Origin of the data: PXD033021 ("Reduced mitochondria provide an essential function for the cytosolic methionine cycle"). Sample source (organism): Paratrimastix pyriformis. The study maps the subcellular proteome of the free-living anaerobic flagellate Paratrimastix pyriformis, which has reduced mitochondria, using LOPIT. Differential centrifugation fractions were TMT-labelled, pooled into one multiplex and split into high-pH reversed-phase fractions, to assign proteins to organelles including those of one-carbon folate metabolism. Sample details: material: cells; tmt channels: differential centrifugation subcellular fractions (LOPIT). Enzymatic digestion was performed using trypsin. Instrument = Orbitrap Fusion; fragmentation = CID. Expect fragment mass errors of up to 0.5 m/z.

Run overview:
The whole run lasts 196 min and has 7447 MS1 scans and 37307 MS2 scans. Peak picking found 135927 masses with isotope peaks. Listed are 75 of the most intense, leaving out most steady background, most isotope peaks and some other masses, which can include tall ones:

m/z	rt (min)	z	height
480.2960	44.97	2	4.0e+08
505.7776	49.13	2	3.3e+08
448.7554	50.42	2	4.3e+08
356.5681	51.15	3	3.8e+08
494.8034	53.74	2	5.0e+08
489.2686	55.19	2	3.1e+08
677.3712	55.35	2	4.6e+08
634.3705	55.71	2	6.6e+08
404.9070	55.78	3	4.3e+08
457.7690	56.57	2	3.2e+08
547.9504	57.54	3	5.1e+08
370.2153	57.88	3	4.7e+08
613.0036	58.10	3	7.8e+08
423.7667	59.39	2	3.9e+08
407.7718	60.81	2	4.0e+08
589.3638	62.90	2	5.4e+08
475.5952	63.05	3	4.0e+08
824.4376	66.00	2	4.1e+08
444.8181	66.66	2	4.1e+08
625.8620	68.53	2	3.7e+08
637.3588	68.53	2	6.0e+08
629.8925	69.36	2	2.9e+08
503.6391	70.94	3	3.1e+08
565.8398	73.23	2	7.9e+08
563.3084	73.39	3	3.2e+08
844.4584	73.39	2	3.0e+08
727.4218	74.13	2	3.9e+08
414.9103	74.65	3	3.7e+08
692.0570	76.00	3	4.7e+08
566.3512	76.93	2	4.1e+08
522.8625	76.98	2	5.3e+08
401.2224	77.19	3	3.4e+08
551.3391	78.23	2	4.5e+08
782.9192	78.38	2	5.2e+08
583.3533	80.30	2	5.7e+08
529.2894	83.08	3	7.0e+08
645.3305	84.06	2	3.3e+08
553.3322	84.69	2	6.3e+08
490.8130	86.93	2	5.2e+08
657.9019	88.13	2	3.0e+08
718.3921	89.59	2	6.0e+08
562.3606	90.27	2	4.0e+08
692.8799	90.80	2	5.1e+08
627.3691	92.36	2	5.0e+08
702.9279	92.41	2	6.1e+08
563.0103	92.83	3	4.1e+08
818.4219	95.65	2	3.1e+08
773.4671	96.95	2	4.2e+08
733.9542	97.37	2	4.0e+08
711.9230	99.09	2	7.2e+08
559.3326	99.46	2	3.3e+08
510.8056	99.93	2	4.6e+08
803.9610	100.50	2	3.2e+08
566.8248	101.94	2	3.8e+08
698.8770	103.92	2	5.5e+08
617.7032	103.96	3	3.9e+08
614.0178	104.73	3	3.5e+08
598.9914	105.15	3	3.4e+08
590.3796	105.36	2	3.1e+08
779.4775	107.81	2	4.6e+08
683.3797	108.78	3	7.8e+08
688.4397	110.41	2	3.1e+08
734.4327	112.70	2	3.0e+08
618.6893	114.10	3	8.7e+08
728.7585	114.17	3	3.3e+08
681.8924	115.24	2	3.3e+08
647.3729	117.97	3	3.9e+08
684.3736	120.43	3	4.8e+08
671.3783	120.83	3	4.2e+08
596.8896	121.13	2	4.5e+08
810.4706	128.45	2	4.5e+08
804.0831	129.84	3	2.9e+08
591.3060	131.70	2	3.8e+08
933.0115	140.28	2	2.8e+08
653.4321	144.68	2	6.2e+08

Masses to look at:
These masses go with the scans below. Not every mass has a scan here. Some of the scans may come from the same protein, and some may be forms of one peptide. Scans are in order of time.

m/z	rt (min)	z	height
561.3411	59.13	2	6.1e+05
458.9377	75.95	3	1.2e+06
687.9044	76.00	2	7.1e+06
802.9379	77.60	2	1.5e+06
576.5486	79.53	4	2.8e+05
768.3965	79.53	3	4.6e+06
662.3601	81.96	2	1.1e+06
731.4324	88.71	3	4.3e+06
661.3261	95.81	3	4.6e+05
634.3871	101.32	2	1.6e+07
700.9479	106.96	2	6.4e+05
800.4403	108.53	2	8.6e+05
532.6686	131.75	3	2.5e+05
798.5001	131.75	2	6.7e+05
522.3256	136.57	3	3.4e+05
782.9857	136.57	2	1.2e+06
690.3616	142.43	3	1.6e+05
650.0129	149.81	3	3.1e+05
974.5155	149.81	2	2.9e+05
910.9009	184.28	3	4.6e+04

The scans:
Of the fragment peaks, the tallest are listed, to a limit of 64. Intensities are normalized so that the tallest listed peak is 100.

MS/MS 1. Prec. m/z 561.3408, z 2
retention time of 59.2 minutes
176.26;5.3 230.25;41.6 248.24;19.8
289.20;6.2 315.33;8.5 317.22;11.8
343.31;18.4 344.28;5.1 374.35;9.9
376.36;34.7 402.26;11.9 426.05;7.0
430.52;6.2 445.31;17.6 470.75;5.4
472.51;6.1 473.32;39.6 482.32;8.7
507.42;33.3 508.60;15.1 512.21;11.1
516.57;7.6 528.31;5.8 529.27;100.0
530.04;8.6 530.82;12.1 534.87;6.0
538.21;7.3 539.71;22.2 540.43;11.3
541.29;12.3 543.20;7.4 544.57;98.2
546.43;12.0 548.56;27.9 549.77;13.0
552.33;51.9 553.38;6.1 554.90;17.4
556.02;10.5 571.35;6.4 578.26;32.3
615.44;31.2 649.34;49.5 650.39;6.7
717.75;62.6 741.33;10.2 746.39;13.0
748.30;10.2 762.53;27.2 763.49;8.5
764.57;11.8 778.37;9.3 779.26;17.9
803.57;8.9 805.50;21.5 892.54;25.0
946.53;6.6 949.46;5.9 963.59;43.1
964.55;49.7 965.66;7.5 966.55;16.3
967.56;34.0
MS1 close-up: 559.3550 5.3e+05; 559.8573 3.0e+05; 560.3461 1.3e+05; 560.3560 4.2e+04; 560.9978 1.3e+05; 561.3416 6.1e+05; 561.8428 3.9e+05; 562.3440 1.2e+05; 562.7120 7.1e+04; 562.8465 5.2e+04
Top candidate: (tmt)-SGVAAMK(tmt) [near certain, 99%]
Source protein: Syntaxin 8 (PAPYR_7287, A0ABQ8UJ22)
Assignments: 289.20 = a1 | 317.22 = b1 | 374.35 = b2 | 376.36 = y1 | 445.31 = a3 | 473.32 = b3 | 507.42 = y2 | 508.60 = y2 isotope | 552.33 = precursor-18^2 | 578.26 = y3 | 615.44 = b5 | 649.34 = y4 | 650.39 = y4 isotope | 746.39 = b6 | 805.50 = y6

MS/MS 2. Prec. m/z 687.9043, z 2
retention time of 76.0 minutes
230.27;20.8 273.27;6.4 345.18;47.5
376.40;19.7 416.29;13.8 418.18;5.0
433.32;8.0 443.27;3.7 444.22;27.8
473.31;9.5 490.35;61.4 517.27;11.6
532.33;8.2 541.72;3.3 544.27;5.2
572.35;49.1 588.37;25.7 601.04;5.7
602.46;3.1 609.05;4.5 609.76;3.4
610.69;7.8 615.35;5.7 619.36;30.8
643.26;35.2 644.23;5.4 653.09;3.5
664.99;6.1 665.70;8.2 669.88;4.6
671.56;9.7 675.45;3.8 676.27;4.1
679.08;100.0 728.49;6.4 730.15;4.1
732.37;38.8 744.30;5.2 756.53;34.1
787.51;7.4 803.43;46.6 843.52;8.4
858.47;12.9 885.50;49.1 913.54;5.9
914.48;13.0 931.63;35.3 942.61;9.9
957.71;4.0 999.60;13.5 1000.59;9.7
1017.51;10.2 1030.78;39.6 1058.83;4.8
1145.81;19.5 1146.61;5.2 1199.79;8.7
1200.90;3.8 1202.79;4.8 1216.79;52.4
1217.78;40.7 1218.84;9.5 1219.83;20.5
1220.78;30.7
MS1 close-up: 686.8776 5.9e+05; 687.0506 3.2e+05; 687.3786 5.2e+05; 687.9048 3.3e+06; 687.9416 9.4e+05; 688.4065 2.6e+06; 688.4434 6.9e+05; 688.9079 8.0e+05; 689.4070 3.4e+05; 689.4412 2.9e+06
Top candidate: (tmt)-DVQALENK(tmt) [near certain, 99%]
Source protein: Syntaxin 8 (PAPYR_7287, A0ABQ8UJ22)
Assignments: 345.18 = b1 | 376.40 = y1 | 416.29 = a2 | 444.22 = b2 | 473.31 = y2-17 | 490.35 = y2 | 544.27 = a3 | 572.35 = b3 | 602.46 = y3-17 | 615.35 = a4 | 619.36 = y3 | 643.26 = b4 | 644.23 = b4 isotope | 679.08 = precursor-18^2 | 728.49 = a5 | 732.37 = y4 | 756.53 = b5 | 803.43 = y5 | 885.50 = b6 | 913.54 = y6-18 | 914.48 = y6-17 | 931.63 = y6 | 999.60 = b7 | 1000.59 = b7 isotope | 1030.78 = y7

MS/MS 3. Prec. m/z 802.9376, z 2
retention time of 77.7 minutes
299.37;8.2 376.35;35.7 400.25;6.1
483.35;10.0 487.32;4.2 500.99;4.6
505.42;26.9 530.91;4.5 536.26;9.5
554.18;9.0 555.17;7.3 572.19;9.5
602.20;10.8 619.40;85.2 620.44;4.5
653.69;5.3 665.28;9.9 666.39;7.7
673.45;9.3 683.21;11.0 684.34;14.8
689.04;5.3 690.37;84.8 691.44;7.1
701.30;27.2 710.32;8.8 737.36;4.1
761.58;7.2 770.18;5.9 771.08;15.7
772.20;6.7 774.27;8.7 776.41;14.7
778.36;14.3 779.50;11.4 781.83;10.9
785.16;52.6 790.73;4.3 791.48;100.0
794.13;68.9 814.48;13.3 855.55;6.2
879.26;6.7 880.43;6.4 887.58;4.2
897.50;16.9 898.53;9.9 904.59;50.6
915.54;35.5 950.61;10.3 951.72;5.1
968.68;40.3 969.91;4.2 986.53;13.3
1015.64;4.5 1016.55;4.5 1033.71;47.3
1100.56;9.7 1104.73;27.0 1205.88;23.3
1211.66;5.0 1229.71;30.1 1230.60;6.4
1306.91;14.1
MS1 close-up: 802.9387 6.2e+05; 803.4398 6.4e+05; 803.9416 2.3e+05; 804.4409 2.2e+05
Top candidate: NALTTAELTANEK(tmt) [near certain, 99%]
Source protein: Syntaxin 8 (PAPYR_7287, A0ABQ8UJ22)
Assignments: 299.37 = b3 | 376.35 = y1 | 400.25 = b4 | 483.35 = b5-18 | 487.32 = y2-18 | 505.42 = y2 | 619.40 = y3 | 620.44 = y3 isotope | 673.45 = y4-17 or a7 | 684.34 = b7-17 | 690.37 = y4 | 691.44 = y4 isotope | 701.30 = b7 | 791.48 = y5 | 794.13 = precursor-18^2 | 814.48 = b8 | 897.50 = b9-18 | 904.59 = y6 | 915.54 = b9 | 986.53 = b10 | 1015.64 = y7-18 | 1033.71 = y7 | 1100.56 = b11 | 1104.73 = y8 | 1205.88 = y9 | 1211.66 = b12-18 | 1229.71 = b12 | 1230.60 = b12 isotope | 1306.91 = y10

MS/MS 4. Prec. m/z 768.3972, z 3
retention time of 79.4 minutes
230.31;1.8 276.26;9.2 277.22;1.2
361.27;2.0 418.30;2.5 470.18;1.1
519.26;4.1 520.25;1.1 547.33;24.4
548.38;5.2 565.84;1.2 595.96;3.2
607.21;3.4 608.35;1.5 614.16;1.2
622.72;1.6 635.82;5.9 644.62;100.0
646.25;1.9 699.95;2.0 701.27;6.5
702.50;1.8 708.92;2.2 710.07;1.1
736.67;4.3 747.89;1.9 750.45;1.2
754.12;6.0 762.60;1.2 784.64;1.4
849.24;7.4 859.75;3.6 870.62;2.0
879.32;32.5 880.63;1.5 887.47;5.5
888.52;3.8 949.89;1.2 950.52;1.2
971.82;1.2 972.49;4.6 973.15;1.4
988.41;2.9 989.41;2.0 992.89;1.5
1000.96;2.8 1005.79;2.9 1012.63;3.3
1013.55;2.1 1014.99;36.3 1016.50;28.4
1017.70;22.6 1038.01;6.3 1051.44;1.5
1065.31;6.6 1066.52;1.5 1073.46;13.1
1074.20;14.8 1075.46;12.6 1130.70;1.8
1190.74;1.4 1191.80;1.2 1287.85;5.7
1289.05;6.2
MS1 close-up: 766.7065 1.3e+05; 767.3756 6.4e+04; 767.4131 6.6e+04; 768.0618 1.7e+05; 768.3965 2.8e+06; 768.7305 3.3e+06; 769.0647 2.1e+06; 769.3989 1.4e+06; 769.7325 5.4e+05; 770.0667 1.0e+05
Top candidate: (tmt)-MGEPGWEPPK(tmt)ETTETR [near certain, 99%]
Source protein: Syntaxin 8 (PAPYR_7287, A0ABQ8UJ22)
Assignments: 276.26 = y2 | 361.27 = b1 | 418.30 = b2 | 519.26 = a3 | 547.33 = b3 | 548.38 = b3 isotope | 595.96 = y8^2 | 607.21 = y5 | 608.35 = y5 isotope | 644.62 = y9^2 | 699.95 = y10-18^2 | 701.27 = b5 | 708.92 = y10^2 | 849.24 = b11^2 | 879.32 = y13^2 | 887.47 = b6 | 888.52 = b6 isotope | 1005.79 = b14-18^2 | 1014.99 = b14^2 | 1016.50 = b7 | 1017.70 = b7 isotope | 1065.31 = b15^2 | 1075.46 = y7-18 | 1287.85 = y9

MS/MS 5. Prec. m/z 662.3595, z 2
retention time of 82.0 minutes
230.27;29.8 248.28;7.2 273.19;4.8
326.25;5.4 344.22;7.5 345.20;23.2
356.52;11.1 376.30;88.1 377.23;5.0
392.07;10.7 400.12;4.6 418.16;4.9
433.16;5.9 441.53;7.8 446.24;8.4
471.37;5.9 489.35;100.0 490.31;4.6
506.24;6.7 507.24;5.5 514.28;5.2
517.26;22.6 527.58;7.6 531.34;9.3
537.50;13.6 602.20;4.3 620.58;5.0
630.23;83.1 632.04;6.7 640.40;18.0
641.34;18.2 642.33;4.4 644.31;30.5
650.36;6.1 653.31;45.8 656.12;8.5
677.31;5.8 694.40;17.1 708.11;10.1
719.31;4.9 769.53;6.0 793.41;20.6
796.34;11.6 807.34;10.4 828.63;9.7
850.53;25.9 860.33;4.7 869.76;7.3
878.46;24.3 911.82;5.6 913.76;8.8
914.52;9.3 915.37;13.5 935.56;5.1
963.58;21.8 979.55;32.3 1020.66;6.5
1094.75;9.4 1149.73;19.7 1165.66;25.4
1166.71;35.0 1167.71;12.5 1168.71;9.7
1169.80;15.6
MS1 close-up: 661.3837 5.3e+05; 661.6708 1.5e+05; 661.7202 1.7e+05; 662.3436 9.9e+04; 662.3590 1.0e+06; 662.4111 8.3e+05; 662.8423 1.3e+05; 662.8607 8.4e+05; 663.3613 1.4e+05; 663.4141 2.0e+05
Top candidate: (tmt)-DTAIYGLGER [near certain, 99%]
Source protein: Maltase (PAPYR_6319, A0ABQ8UFK0)
Assignments: 344.22 = y3-17 | 345.20 = b1 | 418.16 = a2 | 446.24 = b2 | 489.35 = a3 | 514.28 = y5-17 | 517.26 = b3 | 531.34 = y5 | 630.23 = b4 | 653.31 = precursor-18^2 | 677.31 = y6-17 | 694.40 = y6 | 793.41 = b5 | 807.34 = y7 | 850.53 = b6 | 878.46 = y8 | 935.56 = a7 | 963.58 = b7 | 979.55 = y9 | 1020.66 = b8 | 1149.73 = b9

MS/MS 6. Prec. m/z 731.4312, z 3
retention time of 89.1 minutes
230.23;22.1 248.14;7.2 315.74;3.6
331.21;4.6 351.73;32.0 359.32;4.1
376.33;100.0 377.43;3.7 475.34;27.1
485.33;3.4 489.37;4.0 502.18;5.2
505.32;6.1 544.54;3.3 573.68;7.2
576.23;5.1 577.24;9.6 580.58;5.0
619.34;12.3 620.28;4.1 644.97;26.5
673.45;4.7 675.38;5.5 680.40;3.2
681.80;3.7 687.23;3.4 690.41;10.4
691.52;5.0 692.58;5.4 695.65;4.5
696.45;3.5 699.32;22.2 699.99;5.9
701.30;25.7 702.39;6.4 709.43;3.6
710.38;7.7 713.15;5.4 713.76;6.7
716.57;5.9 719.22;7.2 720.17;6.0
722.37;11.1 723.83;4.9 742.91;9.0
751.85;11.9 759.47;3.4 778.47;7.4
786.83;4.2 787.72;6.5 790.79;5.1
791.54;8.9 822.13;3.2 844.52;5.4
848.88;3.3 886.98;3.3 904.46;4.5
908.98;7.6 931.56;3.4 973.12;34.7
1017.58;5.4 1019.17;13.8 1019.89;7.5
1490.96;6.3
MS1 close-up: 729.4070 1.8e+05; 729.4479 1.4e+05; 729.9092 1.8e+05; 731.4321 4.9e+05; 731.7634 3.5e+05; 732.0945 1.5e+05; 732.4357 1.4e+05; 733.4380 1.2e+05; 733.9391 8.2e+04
Compared with scan 3, the neutral mass is about 587.41 Da heavier. Recurring here: that scan's y1, y2, y3, y4, y5 and y6.
Top candidate: (tmt)-K(tmt)N(deam)ALTTAELTANEK(tmt) [near certain, 99%]
Source protein: Syntaxin 8 (PAPYR_7287, A0ABQ8UJ22)
Assignments: 351.73 = b2^2 | 359.32 = y1-17 | 376.33 = y1 | 377.43 = y1 isotope | 505.32 = y2 | 580.58 = b7^2 | 619.34 = y3 | 620.28 = y3 isotope | 644.97 = b8^2 or y10-18^2 | 673.45 = y4-17 | 690.41 = y4 | 691.52 = y4 isotope | 701.30 = b9^2 or y11-18^2 | 710.38 = y11^2 | 742.91 = b10-18^2 | 751.85 = b10^2 | 787.72 = b11^2 | 791.54 = y5 | 844.52 = b12^2 | 904.46 = y6 | 908.98 = b13^2 | 1490.96 = y12

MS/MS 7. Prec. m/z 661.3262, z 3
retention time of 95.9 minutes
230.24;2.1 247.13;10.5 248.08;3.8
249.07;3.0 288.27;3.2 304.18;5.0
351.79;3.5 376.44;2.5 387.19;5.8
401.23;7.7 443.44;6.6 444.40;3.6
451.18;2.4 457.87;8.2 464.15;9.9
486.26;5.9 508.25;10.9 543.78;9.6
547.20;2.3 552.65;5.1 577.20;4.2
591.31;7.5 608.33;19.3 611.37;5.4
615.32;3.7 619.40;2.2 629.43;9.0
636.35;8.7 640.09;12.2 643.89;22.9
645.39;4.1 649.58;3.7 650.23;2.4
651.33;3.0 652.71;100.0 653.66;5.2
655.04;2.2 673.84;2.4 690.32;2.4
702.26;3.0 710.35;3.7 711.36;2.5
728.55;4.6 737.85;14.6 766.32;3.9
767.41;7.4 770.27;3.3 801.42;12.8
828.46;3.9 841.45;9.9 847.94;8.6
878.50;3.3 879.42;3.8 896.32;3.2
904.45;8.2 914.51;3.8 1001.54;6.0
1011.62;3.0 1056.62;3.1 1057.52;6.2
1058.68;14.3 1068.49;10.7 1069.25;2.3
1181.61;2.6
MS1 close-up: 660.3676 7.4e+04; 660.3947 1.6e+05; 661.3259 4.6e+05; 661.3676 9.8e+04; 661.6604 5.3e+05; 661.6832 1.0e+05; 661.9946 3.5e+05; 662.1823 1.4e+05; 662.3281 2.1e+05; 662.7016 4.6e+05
Top candidate: (tmt)-HGDYVLGDEMQGYLR [near certain, 99%]
Source protein: NADPH--hemoprotein reductase (PAPYR_1254, A0ABQ8UUH2)
Assignments: 288.27 = y2 | 401.23 = b5^2 | 451.18 = y3 | 457.87 = b6^2 | 486.26 = b7^2 | 508.25 = y4 | 543.78 = b8^2 | 591.31 = y10^2 | 608.33 = b9^2 | 636.35 = y5 | 673.84 = b10^2 | 702.26 = b4 | 737.85 = b11^2 | 766.32 = b12^2 | 767.41 = y6 | 801.42 = b5 | 847.94 = b13^2 | 879.42 = y7-17 | 904.45 = b14^2 | 914.51 = b6 | 1068.49 = y9 | 1181.61 = y10

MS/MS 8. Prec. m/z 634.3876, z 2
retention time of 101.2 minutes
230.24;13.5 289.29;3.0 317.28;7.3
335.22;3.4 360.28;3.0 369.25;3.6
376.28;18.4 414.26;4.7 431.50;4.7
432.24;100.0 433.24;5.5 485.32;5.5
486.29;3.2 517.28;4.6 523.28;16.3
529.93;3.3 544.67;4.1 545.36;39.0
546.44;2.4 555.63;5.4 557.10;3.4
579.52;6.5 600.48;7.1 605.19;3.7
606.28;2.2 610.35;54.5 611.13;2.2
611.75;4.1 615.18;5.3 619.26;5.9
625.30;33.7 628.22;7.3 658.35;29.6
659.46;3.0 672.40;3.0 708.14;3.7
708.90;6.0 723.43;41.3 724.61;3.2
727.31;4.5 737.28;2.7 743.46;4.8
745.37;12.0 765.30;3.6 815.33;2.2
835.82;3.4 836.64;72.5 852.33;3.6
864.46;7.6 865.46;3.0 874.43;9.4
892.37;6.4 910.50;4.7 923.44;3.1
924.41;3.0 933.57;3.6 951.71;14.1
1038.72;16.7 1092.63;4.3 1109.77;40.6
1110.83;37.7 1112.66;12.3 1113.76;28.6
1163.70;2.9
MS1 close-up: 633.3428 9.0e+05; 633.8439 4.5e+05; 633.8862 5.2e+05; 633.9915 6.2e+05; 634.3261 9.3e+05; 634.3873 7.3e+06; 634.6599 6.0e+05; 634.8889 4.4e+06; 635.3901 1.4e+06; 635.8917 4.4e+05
Top candidate: (tmt)-SDIISFK(tmt) [near certain, 99%]
Source protein: Syntaxin 8 (PAPYR_7287, A0ABQ8UJ22)
Assignments: 289.29 = a1 | 317.28 = b1 | 376.28 = y1 | 414.26 = b2-18 | 432.24 = b2 | 433.24 = b2 isotope | 517.28 = a3 | 523.28 = y2 | 545.36 = b3 | 546.44 = b3 isotope | 610.35 = y3 | 625.30 = precursor-18^2 | 658.35 = b4 | 659.46 = b4 isotope | 723.43 = y4 | 724.61 = y4 isotope | 727.31 = b5-18 | 745.37 = b5 | 836.64 = y5 | 864.46 = a6 | 874.43 = b6-18 | 933.57 = y6-18 | 951.71 = y6

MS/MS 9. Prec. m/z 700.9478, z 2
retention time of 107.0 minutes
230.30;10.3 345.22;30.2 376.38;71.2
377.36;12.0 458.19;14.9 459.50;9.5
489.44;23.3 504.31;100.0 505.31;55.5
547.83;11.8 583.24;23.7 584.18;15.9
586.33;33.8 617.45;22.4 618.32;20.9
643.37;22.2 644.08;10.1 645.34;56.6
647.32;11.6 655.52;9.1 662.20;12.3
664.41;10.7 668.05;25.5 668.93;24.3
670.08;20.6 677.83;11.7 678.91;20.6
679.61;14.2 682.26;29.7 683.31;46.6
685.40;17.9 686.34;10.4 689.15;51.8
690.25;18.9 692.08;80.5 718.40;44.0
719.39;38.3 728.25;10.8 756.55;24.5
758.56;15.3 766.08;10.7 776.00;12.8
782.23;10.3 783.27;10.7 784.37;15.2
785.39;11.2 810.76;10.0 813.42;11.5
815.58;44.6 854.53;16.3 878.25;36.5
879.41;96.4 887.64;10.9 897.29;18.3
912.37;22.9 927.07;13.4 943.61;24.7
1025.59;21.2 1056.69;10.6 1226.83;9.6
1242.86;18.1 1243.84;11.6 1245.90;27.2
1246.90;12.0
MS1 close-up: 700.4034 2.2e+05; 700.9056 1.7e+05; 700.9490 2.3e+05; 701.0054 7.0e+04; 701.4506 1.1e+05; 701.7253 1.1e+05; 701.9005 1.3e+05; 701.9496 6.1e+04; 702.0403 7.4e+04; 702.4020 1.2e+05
Top candidate: (tmt)-DLQGIGVLK(tmt) [near certain, 99%]
Source protein: NADPH--hemoprotein reductase (PAPYR_1254, A0ABQ8UUH2)
Assignments: 345.22 = b1 | 376.38 = y1 | 377.36 = y1 isotope | 458.19 = b2 | 489.44 = y2 | 586.33 = b3 | 643.37 = b4 | 645.34 = y4 | 692.08 = precursor-18^2 | 756.55 = b5 | 758.56 = y5 | 813.42 = b6 | 815.58 = y6 | 943.61 = y7 | 1025.59 = b8 | 1056.69 = y8

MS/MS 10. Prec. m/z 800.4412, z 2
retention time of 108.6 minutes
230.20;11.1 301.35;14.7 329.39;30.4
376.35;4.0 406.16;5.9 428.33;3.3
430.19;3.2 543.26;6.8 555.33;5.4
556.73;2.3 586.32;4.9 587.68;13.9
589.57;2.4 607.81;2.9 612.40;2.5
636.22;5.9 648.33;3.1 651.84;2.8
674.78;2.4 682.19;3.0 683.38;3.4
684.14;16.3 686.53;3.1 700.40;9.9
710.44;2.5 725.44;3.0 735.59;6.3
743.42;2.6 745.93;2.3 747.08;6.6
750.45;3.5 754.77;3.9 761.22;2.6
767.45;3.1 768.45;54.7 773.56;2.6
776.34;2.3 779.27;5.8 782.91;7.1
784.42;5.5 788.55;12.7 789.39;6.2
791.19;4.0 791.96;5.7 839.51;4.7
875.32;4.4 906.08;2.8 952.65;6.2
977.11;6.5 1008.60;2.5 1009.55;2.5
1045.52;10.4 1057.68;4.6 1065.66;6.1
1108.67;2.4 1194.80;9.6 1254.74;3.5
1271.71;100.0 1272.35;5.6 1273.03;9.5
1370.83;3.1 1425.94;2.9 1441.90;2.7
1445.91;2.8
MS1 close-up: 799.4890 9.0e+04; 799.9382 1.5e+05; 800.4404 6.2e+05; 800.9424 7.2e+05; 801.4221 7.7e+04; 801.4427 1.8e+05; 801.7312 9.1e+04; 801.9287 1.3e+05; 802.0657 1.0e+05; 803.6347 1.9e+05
Top candidate: (tmt)-VPEGINIIEAC(cam)R [near certain, 99%]
Source protein: NADPH--hemoprotein reductase (PAPYR_1254, A0ABQ8UUH2)
Assignments: 301.35 = a1 | 329.39 = b1 | 406.16 = y3 | 555.33 = b3 | 587.68 = y10^2 | 612.40 = b4 | 648.33 = y5 | 725.44 = b5 | 743.42 = y6-18 | 839.51 = b6 | 952.65 = b7 | 1045.52 = y9 | 1065.66 = b8 | 1194.80 = b9 | 1254.74 = y11-17 | 1271.71 = y11 | 1425.94 = b11

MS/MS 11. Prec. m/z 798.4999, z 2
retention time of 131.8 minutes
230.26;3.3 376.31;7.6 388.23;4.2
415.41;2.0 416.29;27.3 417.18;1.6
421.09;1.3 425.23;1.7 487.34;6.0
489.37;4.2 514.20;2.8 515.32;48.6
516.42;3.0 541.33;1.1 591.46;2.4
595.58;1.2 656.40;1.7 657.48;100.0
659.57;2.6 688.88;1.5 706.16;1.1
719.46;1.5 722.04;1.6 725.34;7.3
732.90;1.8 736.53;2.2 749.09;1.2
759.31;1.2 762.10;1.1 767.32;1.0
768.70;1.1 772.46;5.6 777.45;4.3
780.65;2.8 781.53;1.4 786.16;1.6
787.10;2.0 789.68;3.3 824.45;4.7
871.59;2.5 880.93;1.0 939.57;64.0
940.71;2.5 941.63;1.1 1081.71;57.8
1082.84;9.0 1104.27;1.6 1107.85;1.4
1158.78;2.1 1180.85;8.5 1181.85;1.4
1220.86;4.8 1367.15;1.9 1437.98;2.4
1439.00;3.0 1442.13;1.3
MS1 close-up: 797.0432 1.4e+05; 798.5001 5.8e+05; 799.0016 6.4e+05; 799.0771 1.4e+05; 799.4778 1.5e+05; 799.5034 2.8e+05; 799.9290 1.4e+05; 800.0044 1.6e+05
Top candidate: (tmt)-WVPIVDPAIK(tmt) [near certain, 99%]
Source protein: Maltase (PAPYR_6319, A0ABQ8UFK0)
Assignments: 376.31 = y1 | 388.23 = a1 | 416.29 = b1 | 417.18 = b1 isotope | 487.34 = a2 | 489.37 = y2 | 515.32 = b2 | 516.42 = b2 isotope | 657.48 = y4 | 725.34 = b4 | 772.46 = y5 | 789.68 = precursor-18^2 | 824.45 = b5 | 871.59 = y6 | 939.57 = b6 | 940.71 = b6 isotope | 1081.71 = y8 | 1082.84 = y8 isotope | 1180.85 = y9 | 1181.85 = y9 isotope | 1220.86 = b9

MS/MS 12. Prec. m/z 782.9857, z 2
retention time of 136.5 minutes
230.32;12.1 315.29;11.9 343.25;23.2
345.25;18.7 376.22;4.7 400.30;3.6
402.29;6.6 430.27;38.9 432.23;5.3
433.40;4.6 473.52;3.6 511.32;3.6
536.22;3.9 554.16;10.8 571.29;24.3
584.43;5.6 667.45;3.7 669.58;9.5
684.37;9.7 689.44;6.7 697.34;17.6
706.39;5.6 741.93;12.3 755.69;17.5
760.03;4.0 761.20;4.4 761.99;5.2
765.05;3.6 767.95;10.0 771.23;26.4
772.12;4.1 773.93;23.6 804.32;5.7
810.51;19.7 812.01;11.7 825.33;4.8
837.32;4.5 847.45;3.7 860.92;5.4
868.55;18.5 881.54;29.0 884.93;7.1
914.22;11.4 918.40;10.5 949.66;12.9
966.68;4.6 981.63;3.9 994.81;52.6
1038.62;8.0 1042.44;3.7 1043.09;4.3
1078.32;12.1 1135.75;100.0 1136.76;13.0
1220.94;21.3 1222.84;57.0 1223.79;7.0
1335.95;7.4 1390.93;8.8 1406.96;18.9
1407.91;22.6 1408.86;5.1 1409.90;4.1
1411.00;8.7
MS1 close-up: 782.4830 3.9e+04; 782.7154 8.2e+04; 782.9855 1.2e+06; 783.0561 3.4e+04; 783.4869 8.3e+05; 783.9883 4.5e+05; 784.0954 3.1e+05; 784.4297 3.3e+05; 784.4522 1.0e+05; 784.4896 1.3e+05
Top candidate: (tmt)-LSPGLLALPEGLR [near certain, 99%]
Source protein: Uncharacterized protein (PAPYR_1803, A0ABQ8URB5)
Assignments: 315.29 = a1 | 343.25 = b1 | 345.25 = y3 | 402.29 = a2 | 430.27 = b2 | 571.29 = y5 | 584.43 = b4 | 667.45 = y6-17 | 684.37 = y6 | 697.34 = b5 | 773.93 = precursor-18^2 | 810.51 = b6 | 868.55 = y8 | 881.54 = b7 | 966.68 = a8 | 981.63 = y9 | 994.81 = b8 | 1038.62 = y10 | 1135.75 = y11 | 1136.76 = y11 isotope | 1222.84 = y12 | 1223.79 = y12 isotope | 1390.93 = b12

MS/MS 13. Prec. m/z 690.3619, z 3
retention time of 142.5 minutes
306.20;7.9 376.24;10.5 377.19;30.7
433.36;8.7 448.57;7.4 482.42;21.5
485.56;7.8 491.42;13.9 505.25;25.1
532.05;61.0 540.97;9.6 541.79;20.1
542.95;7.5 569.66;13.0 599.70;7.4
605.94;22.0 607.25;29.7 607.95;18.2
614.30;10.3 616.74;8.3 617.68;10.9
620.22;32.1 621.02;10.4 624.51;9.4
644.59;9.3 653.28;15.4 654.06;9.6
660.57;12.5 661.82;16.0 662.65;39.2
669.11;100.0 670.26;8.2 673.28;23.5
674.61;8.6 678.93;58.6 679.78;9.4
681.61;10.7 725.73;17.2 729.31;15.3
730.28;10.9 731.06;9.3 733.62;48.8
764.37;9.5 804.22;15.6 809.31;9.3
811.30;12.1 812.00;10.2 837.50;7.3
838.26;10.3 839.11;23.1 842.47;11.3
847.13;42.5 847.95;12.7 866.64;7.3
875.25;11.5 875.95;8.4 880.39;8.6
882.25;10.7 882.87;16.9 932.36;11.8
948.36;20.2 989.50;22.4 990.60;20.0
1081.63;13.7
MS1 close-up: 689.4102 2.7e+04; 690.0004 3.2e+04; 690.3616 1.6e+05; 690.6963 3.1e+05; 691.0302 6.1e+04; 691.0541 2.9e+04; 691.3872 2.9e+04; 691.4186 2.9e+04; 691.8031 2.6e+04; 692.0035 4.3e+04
Top candidate: (tmt)-FVGFEATVGQALDGAAMR [near certain, 99%]
Source protein: Uncharacterized protein (PAPYR_1803, A0ABQ8URB5)
Assignments: 306.20 = y2 | 377.19 = y3 or b1 | 505.25 = y5 | 620.22 = y6 | 621.02 = y6 isotope | 624.51 = b10-18^2 | 669.11 = b11^2 | 847.13 = b15^2 or y17^2 | 880.39 = b6 | 932.36 = y9 | 989.50 = y10

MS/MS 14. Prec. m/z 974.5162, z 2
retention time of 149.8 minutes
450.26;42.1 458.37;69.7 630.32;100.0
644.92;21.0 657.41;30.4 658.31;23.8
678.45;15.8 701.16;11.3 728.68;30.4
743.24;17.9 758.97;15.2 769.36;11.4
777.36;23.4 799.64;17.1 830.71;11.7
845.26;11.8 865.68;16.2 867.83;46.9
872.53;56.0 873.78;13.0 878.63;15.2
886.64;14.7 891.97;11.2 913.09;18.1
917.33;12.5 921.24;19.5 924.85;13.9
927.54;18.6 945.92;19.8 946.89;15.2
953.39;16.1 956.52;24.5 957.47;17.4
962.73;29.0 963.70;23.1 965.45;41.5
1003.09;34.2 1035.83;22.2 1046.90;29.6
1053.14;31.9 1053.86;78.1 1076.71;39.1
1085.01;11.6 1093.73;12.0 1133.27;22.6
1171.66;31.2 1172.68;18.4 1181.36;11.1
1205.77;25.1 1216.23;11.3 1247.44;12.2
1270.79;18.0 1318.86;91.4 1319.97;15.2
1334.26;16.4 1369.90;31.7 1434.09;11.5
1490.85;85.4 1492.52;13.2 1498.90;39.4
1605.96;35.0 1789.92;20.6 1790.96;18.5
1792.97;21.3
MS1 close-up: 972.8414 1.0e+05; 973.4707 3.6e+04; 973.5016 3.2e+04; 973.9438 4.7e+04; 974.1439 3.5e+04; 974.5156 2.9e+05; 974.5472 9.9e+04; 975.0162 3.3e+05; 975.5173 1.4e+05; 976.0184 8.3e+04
Top candidate: (tmt)-LDGDIELGEVVEGFAR [near certain, 99%]
Source protein: Uncharacterized protein (PAPYR_1803, A0ABQ8URB5)
Assignments: 450.26 = y4 | 458.37 = b2 | 630.32 = b4 | 678.45 = y6 | 777.36 = y7 | 872.53 = b6 | 965.45 = precursor-18^2 | 1076.71 = y10 | 1171.66 = b9 | 1172.68 = b9 isotope | 1205.77 = y11 | 1270.79 = b10 | 1318.86 = y12 | 1319.97 = y12 isotope | 1369.90 = b11 | 1490.85 = y14 | 1498.90 = b12 | 1605.96 = y15

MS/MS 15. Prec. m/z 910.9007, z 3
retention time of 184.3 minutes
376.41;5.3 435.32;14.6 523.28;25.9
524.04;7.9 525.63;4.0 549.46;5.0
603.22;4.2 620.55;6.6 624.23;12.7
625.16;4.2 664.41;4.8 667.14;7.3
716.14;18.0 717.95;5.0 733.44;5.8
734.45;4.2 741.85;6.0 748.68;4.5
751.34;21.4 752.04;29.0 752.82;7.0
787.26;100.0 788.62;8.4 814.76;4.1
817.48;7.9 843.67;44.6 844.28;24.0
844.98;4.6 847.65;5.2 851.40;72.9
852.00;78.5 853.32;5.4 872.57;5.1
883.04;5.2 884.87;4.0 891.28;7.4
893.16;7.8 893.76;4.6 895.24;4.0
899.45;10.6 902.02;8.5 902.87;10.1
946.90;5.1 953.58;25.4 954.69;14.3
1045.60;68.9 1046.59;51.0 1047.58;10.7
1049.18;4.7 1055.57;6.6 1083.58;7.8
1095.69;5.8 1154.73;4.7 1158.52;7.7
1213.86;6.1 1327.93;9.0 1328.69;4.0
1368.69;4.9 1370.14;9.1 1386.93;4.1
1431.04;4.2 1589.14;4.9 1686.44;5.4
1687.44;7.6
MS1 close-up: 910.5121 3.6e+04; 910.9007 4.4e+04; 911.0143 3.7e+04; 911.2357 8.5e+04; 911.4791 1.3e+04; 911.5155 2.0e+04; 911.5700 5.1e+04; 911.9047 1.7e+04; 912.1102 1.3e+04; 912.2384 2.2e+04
Top candidate: unidentified

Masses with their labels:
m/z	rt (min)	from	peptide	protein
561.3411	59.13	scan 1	(tmt)-SGVAAMK(tmt)	Syntaxin 8 (A0ABQ8UJ22)
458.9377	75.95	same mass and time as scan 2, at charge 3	(tmt)-DVQALENK(tmt)	Syntaxin 8 (A0ABQ8UJ22)
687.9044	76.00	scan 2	(tmt)-DVQALENK(tmt)	Syntaxin 8 (A0ABQ8UJ22)
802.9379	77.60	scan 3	NALTTAELTANEK(tmt)	Syntaxin 8 (A0ABQ8UJ22)
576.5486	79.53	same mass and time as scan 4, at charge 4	(tmt)-MGEPGWEPPK(tmt)ETTETR	Syntaxin 8 (A0ABQ8UJ22)
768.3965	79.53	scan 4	(tmt)-MGEPGWEPPK(tmt)ETTETR	Syntaxin 8 (A0ABQ8UJ22)
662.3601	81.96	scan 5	(tmt)-DTAIYGLGER	Maltase (A0ABQ8UFK0)
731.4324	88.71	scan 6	(tmt)-K(tmt)N(deam)ALTTAELTANEK(tmt)	Syntaxin 8 (A0ABQ8UJ22)
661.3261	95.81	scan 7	(tmt)-HGDYVLGDEMQGYLR	NADPH--hemoprotein reductase (A0ABQ8UUH2)
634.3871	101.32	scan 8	(tmt)-SDIISFK(tmt)	Syntaxin 8 (A0ABQ8UJ22)
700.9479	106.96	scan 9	(tmt)-DLQGIGVLK(tmt)	NADPH--hemoprotein reductase (A0ABQ8UUH2)
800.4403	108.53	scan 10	(tmt)-VPEGINIIEAC(cam)R	NADPH--hemoprotein reductase (A0ABQ8UUH2)
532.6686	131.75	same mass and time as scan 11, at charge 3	(tmt)-WVPIVDPAIK(tmt)	Maltase (A0ABQ8UFK0)
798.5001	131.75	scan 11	(tmt)-WVPIVDPAIK(tmt)	Maltase (A0ABQ8UFK0)
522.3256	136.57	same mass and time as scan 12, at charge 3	(tmt)-LSPGLLALPEGLR	Uncharacterized protein (A0ABQ8URB5)
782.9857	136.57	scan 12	(tmt)-LSPGLLALPEGLR	Uncharacterized protein (A0ABQ8URB5)
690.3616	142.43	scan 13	(tmt)-FVGFEATVGQALDGAAMR	Uncharacterized protein (A0ABQ8URB5)
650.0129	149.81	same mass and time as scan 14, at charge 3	(tmt)-LDGDIELGEVVEGFAR	Uncharacterized protein (A0ABQ8URB5)
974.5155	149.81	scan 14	(tmt)-LDGDIELGEVVEGFAR	Uncharacterized protein (A0ABQ8URB5)
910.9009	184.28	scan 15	not assigned	-

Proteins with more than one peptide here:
- Scans 1, 2, 3, 4, 6 and 8: 6 peptides of Syntaxin 8 (PAPYR_7287, A0ABQ8UJ22). These scans cover residues 160-166, 183-197, 211-224 and 235-250 of its 333 residues.
- Scans 5 and 11: 2 peptides of Maltase (PAPYR_6319, A0ABQ8UFK0). These scans cover residues 173-182 and 366-375 of its 1092 residues.
- Scans 7, 9 and 10: 3 peptides of NADPH--hemoprotein reductase (PAPYR_1254, A0ABQ8UUH2). These scans cover residues 21-32, 157-165 and 1055-1069 of its 1128 residues.
- Scans 12, 13 and 14: 3 peptides of Uncharacterized protein (PAPYR_1803, A0ABQ8URB5). These scans cover residues 485-497, 599-616 and 761-776 of its 1780 residues.